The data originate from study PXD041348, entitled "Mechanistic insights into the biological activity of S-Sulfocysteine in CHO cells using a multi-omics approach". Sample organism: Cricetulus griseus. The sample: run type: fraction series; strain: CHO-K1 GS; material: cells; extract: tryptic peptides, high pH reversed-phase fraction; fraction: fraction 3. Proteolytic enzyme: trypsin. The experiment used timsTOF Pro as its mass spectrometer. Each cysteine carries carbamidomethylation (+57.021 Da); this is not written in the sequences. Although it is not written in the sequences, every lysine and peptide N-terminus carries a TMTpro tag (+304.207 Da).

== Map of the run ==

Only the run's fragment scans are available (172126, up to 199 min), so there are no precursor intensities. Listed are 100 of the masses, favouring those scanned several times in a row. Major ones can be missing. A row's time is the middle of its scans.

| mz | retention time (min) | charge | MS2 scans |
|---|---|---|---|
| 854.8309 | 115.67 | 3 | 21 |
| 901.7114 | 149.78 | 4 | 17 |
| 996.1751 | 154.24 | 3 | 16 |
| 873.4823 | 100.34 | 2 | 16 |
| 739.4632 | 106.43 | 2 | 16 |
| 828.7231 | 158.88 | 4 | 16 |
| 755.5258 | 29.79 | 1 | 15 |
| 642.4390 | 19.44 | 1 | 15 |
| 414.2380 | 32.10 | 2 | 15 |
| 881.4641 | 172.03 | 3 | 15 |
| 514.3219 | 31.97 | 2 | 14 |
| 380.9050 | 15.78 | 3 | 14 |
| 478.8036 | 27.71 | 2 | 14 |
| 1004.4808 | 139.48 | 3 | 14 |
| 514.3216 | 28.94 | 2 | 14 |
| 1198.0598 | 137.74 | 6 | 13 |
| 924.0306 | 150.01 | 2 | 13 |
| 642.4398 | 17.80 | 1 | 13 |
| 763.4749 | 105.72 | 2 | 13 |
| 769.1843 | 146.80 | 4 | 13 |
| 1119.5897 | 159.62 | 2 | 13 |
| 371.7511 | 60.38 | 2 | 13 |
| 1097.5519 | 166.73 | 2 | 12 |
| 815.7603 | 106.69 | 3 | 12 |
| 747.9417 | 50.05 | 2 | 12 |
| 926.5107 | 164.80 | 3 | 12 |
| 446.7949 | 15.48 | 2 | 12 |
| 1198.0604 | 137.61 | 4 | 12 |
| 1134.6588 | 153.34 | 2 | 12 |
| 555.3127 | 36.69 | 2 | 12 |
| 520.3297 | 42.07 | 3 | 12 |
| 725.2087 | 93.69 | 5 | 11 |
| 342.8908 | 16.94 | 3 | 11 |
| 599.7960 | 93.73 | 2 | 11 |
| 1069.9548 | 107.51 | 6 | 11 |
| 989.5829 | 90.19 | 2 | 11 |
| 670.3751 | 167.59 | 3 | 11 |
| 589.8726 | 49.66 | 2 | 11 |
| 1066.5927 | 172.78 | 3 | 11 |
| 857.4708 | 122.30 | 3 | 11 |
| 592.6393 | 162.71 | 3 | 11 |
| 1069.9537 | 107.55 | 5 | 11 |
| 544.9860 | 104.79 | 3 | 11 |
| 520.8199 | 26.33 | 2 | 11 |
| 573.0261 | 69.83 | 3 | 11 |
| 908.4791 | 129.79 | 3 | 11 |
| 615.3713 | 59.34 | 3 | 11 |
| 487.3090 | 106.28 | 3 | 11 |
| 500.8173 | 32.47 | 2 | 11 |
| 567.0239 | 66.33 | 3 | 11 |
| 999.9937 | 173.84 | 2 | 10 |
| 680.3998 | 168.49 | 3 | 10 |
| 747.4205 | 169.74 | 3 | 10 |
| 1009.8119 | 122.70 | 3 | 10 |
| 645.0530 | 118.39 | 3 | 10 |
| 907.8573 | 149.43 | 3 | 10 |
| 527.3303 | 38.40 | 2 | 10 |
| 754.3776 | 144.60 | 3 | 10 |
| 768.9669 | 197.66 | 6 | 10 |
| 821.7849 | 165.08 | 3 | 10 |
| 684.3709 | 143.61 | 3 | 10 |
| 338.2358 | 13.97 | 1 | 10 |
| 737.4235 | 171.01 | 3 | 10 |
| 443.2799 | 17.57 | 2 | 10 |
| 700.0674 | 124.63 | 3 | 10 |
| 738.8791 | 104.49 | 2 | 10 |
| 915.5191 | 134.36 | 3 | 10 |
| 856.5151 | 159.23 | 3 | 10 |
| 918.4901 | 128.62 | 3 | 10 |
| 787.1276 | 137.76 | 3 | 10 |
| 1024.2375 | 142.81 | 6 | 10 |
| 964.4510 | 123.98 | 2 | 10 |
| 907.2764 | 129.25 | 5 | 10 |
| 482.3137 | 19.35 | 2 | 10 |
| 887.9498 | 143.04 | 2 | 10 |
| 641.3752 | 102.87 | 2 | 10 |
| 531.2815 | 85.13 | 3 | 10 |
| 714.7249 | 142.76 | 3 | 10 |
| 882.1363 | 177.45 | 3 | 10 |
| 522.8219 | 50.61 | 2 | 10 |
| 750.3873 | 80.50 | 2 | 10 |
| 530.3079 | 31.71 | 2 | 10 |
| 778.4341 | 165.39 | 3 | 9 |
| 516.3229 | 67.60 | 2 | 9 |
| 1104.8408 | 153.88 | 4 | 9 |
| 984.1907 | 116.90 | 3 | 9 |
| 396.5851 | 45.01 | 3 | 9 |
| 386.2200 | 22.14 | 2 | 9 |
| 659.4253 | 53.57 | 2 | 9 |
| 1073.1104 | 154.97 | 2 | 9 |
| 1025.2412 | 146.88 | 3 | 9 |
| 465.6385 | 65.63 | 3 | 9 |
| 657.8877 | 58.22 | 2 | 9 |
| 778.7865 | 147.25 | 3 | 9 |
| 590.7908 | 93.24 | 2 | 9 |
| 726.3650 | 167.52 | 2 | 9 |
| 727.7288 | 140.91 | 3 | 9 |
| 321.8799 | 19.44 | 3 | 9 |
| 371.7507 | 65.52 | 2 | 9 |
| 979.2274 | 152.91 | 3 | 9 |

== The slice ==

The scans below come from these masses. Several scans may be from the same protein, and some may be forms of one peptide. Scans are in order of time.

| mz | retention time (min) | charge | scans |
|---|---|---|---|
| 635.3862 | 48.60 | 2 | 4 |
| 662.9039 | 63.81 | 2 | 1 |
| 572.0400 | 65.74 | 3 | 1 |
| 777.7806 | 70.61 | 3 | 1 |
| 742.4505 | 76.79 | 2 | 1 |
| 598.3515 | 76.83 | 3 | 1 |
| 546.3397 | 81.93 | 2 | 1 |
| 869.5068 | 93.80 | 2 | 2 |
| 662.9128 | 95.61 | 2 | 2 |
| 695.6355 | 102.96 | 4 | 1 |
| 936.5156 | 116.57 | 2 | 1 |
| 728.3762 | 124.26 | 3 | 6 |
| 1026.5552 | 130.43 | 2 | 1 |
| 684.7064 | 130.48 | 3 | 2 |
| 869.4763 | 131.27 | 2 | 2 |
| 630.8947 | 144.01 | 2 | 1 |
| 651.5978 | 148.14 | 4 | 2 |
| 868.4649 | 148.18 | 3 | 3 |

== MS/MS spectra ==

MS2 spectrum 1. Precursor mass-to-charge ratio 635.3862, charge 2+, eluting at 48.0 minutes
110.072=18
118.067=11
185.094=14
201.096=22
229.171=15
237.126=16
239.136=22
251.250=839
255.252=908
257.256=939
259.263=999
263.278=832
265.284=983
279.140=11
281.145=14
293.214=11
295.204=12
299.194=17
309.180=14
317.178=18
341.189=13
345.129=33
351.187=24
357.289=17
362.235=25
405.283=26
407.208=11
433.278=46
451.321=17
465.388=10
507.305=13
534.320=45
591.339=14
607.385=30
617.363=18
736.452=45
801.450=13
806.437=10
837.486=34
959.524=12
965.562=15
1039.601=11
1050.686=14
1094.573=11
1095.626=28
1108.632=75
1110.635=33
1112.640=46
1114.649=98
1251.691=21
Peak labels: -
Putative IDs: no peptide assigned

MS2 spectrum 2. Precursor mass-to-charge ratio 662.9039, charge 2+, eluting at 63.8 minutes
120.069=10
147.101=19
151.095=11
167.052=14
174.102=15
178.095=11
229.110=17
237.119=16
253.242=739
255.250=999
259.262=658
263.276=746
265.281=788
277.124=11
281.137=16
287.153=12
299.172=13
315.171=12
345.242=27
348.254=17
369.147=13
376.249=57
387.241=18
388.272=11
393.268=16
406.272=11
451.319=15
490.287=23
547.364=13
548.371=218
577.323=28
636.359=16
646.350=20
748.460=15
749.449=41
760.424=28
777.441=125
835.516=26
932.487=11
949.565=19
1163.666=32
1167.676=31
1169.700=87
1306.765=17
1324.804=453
Peak labels:
451.32: y1
548.37: y2
835.52: y5
949.57: y6
376.25: b1
490.29: b2
577.32: b3
777.44: b5
646.35: b4-H2O
760.42: b5-NH3
348.25: a1
749.45: a5
1324.80: parent
Putative IDs:
- ANSSLPK: 0.90

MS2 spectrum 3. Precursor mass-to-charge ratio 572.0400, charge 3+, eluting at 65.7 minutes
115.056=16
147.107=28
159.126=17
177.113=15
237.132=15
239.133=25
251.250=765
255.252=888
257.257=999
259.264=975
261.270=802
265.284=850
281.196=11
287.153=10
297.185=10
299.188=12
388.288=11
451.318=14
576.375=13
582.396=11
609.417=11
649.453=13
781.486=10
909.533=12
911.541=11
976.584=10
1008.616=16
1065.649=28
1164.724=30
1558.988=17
Peak labels:
451.32: y1
649.45: y3
1065.65: b5
1164.72: b6
Putative IDs:
- KAGAEVVK: 0.90

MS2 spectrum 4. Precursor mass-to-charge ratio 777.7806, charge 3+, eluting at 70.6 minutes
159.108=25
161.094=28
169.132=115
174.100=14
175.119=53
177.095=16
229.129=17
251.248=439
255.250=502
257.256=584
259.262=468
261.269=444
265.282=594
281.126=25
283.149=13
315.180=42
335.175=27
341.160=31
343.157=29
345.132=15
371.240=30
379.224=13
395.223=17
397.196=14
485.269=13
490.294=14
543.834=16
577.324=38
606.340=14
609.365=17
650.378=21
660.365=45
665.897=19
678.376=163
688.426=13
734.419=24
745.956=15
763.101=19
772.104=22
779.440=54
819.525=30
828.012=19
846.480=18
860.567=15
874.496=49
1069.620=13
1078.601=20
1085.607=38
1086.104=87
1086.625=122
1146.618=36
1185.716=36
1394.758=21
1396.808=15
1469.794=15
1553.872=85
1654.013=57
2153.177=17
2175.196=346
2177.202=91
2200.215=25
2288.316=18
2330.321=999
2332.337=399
Peak labels:
175.12: y1
371.24: y3
860.57: y5
543.83: y7 2+
1185.72: y8
490.29: b3
577.32: b4
678.38: b5
874.50: b7
1146.62: b10
660.37: b5-H2O
650.38: a5
772.10: parent-NH3 3+
Putative IDs:
- GGASTPVQGSVPEGKPVR: 0.90

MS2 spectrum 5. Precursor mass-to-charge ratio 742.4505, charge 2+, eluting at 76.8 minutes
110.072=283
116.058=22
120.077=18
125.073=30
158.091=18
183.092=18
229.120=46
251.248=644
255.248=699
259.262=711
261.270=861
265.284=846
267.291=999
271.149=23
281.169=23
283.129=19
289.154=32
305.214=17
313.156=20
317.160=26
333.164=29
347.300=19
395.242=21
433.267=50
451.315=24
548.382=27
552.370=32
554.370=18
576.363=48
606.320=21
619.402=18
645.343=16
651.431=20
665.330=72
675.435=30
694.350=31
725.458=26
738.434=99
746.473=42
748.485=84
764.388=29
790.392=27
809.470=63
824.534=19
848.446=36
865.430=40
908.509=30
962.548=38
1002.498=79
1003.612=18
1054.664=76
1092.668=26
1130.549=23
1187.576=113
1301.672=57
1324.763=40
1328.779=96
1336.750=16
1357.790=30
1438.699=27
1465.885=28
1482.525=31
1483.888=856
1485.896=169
Peak labels:
451.32: y1
738.43: y4
809.47: y5
1092.67: y8
576.36: b3
675.44: b4
746.47: b5
962.55: b7
1003.61: y7-H2O
1483.89: parent
305.21: tag ion
Putative IDs:
- SALVASEAK: 0.90

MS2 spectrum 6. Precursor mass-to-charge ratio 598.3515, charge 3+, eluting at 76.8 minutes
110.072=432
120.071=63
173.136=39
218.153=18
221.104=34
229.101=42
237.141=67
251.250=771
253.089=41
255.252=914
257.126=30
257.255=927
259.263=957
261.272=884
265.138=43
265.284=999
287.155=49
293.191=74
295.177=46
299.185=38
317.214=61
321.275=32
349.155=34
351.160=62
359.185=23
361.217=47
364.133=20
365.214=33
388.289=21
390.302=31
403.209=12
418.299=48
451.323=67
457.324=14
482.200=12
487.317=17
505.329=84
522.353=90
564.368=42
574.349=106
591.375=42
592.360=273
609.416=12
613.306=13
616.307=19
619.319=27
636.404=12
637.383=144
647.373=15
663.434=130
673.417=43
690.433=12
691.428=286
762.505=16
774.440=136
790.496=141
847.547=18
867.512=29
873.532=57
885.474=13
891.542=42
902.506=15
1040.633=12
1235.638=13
Peak labels:
451.32: y1
522.35: y2
637.38: y3
774.44: y4
902.51: y5
418.30: b1
505.33: b2
592.36: b3
691.43: b4
790.50: b5
891.54: b6
885.47: y5-NH3
487.32: b2-H2O
574.35: b3-H2O
673.42: b4-H2O
873.53: b6-H2O
390.30: a1
564.37: a3
663.43: a4
762.51: a5
482.20: int TQHD
110.07: immonium H
Putative IDs:
- LSSVVTQHDAK: 0.99

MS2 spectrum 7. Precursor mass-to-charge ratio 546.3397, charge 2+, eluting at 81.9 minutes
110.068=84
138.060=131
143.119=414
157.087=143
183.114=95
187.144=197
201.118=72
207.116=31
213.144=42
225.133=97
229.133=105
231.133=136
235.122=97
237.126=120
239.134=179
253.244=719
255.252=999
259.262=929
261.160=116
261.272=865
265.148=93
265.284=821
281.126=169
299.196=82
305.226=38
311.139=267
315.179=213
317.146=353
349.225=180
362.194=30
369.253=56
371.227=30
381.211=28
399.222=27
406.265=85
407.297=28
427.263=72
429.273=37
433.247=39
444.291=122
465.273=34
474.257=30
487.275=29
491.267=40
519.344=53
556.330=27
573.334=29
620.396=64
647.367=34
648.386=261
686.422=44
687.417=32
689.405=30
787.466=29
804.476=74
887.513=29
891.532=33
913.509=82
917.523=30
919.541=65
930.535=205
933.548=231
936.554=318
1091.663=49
Peak labels:
444.29: y4
573.33: y5
686.42: y6
406.27: b1
519.34: b2
648.39: b3
804.48: b5
427.26: y4-NH3
620.40: a3
Putative IDs:
- TLEVGIR: 0.90

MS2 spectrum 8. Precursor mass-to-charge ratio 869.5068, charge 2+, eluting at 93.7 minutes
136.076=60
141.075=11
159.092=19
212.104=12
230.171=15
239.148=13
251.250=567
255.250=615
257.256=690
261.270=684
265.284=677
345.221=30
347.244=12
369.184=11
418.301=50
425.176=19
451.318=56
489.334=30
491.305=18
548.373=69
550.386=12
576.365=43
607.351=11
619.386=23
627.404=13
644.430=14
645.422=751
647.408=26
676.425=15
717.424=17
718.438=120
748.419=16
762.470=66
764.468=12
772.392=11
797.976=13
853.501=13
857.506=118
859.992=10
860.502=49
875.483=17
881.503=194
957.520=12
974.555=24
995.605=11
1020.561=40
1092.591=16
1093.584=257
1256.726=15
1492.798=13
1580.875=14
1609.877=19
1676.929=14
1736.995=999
Peak labels:
451.32: y1
548.37: y2
645.42: y3
857.51: y5
1020.56: y6
418.30: b1
489.33: b2
576.37: b3
647.41: b4
718.44: b5
881.50: b6
1093.58: b8
860.50: parent-H2O 2+
136.08: immonium Y
Putative IDs:
- LASAAYPDPPK: 0.99

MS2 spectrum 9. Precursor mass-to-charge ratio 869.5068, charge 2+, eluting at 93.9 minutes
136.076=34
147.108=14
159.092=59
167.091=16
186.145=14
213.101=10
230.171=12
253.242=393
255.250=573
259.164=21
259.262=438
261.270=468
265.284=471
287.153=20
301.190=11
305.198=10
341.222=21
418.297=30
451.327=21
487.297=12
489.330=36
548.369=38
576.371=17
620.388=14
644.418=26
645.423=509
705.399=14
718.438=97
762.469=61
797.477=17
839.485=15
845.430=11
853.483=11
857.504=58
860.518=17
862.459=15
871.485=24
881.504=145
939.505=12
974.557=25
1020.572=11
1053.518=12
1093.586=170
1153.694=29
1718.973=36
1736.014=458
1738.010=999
Same precursor as scan 8 and at about the same time. The peaks in common include scan 8's b5, b6, b8, y1, y2, y3, y5 and y6.
Peak labels:
451.33: y1
548.37: y2
645.42: y3
857.50: y5
1020.57: y6
418.30: b1
489.33: b2
576.37: b3
718.44: b5
881.50: b6
1093.59: b8
839.49: y5-H2O
1738.01: parent
136.08: immonium Y
Putative IDs:
- LASAAYPDPPK: 0.99

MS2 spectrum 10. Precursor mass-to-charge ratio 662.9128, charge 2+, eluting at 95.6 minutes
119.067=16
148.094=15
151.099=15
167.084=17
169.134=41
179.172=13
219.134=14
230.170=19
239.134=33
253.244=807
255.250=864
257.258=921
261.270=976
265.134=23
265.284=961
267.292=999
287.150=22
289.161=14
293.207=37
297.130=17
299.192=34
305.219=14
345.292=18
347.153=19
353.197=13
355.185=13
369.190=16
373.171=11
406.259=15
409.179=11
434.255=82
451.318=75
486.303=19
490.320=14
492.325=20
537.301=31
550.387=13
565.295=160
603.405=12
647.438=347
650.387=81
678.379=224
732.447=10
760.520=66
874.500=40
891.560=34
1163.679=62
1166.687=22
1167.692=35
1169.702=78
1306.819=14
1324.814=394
Peak labels:
451.32: y1
550.39: y2
647.44: y3
406.26: b1
678.38: b4
874.50: b6
Putative IDs:
- TSQGPVK: 0.40

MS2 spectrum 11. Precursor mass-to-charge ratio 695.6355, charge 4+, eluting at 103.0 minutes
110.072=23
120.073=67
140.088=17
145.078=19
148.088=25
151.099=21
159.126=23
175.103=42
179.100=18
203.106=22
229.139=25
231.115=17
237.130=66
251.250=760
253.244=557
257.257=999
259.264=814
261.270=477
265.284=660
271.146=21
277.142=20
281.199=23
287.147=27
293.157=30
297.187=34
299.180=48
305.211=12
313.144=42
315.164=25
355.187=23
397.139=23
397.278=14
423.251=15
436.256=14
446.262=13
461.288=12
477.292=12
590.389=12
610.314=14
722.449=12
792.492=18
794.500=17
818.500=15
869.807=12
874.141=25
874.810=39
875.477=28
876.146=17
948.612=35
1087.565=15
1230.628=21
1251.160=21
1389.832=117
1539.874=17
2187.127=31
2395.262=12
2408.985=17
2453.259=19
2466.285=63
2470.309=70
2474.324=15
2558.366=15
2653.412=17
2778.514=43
Peak labels:
722.45: y3
948.61: y5
436.26: b1
610.31: b3
590.39: y2-NH3
818.50: y4-NH3
Putative IDs:
- MSSSEEESKIDLLDRK: 0.90

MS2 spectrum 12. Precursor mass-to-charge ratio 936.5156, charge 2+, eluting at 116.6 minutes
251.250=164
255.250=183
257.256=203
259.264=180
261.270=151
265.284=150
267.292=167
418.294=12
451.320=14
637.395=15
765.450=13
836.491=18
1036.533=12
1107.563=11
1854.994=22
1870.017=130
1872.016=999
Peak labels:
451.32: y1
637.40: y2
765.45: y3
836.49: y4
418.29: b1
1036.53: b6
1107.56: b7
1872.02: parent
Putative IDs:
- ISEECIAQWK: 0.90

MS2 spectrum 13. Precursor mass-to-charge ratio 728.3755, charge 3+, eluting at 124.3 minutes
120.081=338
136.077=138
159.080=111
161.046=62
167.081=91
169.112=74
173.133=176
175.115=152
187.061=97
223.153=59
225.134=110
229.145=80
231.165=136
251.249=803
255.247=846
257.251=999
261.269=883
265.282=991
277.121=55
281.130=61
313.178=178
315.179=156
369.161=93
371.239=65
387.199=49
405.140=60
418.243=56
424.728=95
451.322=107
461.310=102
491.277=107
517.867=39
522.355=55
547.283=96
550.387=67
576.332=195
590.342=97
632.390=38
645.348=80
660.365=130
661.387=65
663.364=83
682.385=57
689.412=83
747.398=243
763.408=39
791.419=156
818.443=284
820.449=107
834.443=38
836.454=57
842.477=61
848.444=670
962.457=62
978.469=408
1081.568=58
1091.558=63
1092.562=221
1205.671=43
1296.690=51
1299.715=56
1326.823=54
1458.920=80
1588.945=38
Peak labels:
418.24: y4
547.28: y5
660.37: y6
747.40: y7
818.44: y8
978.47: y9
1091.56: y10
461.31: b2
576.33: b3
663.36: b4
791.42: b5
848.44: b6
1092.56: b8
1205.67: b9
645.35: b4-H2O
962.46: b7-NH3
820.45: a6
Putative IDs:
- GVDSQGMLLCASIEGVSR: 0.99

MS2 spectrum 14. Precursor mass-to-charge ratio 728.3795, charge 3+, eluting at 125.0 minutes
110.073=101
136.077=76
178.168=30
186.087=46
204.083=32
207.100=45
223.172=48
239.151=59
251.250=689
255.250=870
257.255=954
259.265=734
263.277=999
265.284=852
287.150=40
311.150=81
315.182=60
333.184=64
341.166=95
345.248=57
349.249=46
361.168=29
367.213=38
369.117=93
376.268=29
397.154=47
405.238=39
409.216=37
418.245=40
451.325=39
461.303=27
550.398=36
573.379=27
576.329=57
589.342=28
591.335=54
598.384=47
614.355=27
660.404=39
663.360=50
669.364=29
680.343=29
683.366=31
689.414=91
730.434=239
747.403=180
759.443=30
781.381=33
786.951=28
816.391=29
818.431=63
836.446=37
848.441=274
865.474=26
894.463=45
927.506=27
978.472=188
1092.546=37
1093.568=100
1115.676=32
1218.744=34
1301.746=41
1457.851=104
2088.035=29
Same precursor as scan 13. The peaks in common include that scan's b3, b4, b6, b8, y4, y7, y8 and y9.
Peak labels:
418.25: y4
747.40: y7
818.43: y8
978.47: y9
461.30: b2
576.33: b3
663.36: b4
848.44: b6
1092.55: b8
Putative IDs:
- GVDSQGMLLCASIEGVSR: 0.90

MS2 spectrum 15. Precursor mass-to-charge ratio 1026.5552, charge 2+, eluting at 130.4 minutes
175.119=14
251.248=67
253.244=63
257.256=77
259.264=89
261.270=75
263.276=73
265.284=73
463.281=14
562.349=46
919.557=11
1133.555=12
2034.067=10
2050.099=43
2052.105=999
Peak labels:
175.12: y1
1133.56: y10
463.28: b2
562.35: b3
919.56: b6
2052.11: parent
Putative IDs:
- SAVPFLPVNPEYSATR: 0.90

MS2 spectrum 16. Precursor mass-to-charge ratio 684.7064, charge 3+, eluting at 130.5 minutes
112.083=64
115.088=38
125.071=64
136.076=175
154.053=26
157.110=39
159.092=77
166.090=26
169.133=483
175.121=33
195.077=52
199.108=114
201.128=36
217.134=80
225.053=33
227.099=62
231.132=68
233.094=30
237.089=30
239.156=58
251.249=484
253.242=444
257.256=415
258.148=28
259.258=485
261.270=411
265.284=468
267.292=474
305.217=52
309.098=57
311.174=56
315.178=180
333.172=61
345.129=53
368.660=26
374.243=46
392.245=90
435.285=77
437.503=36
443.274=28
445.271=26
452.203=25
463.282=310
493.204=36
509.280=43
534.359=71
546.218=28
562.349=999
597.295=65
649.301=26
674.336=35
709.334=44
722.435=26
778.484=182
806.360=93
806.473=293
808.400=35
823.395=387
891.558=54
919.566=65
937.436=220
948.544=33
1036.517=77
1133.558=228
The same neutral mass as scan 15, at another charge and at about the same time. Shared peaks include scan 15's b2, b3, b6, y1 and y10.
Peak labels:
175.12: y1
597.30: y5
823.40: y7
937.44: y8
1036.52: y9
1133.56: y10
392.25: b1
463.28: b2
562.35: b3
806.47: b5
919.57: b6
157.11: y1-H2O
806.36: y7-NH3
445.27: b2-H2O
435.29: a2
534.36: a3
891.56: a6
311.17: int PVN
136.08: immonium Y
305.22: tag ion
Putative IDs:
- SAVPFLPVNPEYSATR: 0.99

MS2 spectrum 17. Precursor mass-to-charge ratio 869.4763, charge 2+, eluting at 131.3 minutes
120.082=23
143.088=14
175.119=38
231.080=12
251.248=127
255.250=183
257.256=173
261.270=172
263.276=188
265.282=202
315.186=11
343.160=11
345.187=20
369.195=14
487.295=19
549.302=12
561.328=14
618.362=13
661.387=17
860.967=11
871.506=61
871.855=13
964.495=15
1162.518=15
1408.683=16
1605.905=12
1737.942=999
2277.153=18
Peak labels:
175.12: y1
487.30: y4
964.50: y9
661.39: b3
860.97: parent-NH3 2+
1737.94: parent
120.08: immonium F
Putative IDs:
- ENLLASFGDNVVR: 0.90

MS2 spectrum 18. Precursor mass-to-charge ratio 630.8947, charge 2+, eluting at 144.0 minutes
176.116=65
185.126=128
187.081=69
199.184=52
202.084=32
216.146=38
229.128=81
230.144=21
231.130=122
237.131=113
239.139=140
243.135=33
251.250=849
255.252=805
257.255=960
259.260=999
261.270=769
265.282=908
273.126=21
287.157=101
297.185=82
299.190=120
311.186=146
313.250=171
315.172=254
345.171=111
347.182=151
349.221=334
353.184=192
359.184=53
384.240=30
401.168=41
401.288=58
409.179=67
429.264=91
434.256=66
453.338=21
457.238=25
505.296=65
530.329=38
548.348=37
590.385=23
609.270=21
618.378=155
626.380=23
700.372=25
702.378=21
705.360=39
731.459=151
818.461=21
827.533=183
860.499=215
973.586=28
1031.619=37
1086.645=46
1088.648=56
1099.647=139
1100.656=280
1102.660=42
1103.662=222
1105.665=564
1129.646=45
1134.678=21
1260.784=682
Peak labels:
401.29: y3
530.33: y4
827.53: y7
434.26: b1
505.30: b2
618.38: b3
731.46: b4
860.50: b5
973.59: b6
626.38: y5-NH3
590.39: a3
1260.78: parent
Putative IDs:
- EALLELLR: 0.90

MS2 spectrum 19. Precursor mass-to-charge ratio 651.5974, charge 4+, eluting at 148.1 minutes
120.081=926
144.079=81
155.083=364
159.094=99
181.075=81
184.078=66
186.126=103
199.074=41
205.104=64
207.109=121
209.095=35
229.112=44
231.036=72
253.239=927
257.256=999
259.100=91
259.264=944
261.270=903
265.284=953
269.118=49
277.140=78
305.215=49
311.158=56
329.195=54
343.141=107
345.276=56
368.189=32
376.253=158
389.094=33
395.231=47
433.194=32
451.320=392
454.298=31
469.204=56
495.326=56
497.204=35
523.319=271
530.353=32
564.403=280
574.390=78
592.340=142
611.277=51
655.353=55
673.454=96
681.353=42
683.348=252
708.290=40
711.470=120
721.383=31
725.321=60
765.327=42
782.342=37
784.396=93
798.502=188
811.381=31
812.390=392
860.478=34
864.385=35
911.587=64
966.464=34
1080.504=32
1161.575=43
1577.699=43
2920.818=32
Peak labels:
451.32: y1
564.40: y2
711.47: y3
798.50: y4
911.59: y5
376.25: b1
523.32: b2
683.35: b3
812.39: b4
966.46: b6
1080.50: b7
1161.58: b8-H2O
495.33: a2
655.35: a3
784.40: a4
368.19: int PGNV
611.28: int PGNVEN
120.08: immonium F
305.22: tag ion
Putative IDs:
- AFCEPGNVENNGVLSFIK: 0.99

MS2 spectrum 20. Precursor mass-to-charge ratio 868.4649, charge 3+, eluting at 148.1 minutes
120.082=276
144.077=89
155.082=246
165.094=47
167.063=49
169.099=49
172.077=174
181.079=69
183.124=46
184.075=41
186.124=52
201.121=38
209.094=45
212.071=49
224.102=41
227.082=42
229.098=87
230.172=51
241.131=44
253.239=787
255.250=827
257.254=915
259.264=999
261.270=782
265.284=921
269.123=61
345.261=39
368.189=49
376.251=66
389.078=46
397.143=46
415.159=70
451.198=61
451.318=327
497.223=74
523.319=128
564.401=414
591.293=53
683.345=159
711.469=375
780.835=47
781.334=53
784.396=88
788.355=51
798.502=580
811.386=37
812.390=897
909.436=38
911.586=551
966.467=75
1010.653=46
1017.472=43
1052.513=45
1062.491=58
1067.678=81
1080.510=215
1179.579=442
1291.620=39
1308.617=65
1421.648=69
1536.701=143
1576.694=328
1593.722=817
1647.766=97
The same neutral mass as scan 19, in a different charge state and at about the same time. Recurring here: scan 19's b4, b6, b7, y1, y2, y3, y4 and y5.
Peak labels:
451.32: y1
564.40: y2
711.47: y3
798.50: y4
911.59: y5
1010.65: y6
1067.68: y7
376.25: b1
523.32: b2
683.35: b3
812.39: b4
909.44: b5
966.47: b6
1080.51: b7
1179.58: b8
1308.62: b9
1536.70: b11
1593.72: b12
1062.49: b7-H2O
1576.69: b12-NH3
784.40: a4
1052.51: a7
155.08: int PG
201.12: int LS
269.12: int PGN
368.19: int PGNV
415.16: int ENNG
120.08: immonium F
Putative IDs:
- AFCEPGNVENNGVLSFIK: 0.99

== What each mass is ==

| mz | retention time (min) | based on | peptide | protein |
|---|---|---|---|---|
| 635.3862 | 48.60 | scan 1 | not assigned | - |
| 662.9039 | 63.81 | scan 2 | ANSSLPK | C3H19orf53 |
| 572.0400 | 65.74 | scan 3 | KAGAEVVK | Yars1 |
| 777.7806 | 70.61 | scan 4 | GGASTPVQGSVPEGKPVR | Insulin receptor substrate-1, PTB containing protein (A0A061I897) |
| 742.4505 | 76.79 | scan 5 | SALVASEAK | Git2 |
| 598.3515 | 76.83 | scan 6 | LSSVVTQHDAK | Yars1 |
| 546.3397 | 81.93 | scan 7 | TLEVGIR | C3H19orf53 |
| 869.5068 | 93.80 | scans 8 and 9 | LASAAYPDPPK | Yars1 |
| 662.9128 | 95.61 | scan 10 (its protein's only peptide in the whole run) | TSQGPVK (only a guess) | Kctd2, if the peptide is right (rests on one peptide) |
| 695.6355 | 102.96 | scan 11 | MSSSEEESKIDLLDRK | Yars1 |
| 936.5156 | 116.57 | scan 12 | ISEECIAQWK | Yars1 |
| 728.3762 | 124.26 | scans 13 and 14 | GVDSQGMLLCASIEGVSR | Yars1 |
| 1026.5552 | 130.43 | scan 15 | SAVPFLPVNPEYSATR | a variant or close relative of Git2 |
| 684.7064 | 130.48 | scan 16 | SAVPFLPVNPEYSATR | a variant or close relative of Git2 |
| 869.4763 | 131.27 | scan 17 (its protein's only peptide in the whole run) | ENLLASFGDNVVR | JmjC domain-containing protein 8 (A0A8C2MPB4) (rests on one peptide) |
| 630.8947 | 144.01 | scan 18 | EALLELLR | Bystin isoform X2 (A0A9J7F7U7) |
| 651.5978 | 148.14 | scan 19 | AFCEPGNVENNGVLSFIK | Yars1 |
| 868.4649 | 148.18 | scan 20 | AFCEPGNVENNGVLSFIK | Yars1 |

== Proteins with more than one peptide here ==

- Scans 2 and 7: 2 peptides of DNA segment, Chr 8, ERATO Doi 738, expressed (C3H19orf53, G3HCZ6). These scans cover residues 50-56 and 67-73 of its 95 residues.
- Scans 3, 6, 8, 9, 11, 12, 13, 14, 19 and 20: 7 peptides of Tyrosine--tRNA ligase (Yars1, A0A8C2LU27). These scans cover residues 172-190, 259-274, 284-301, 372-382, 469-486 and 533-542 of its 564 residues.
- Scans 5, 15 and 16: 2 peptides of ARF GTPase-activating protein GIT2 isoform X11 (Git2, A0A9J7FYN1) or of its close relatives.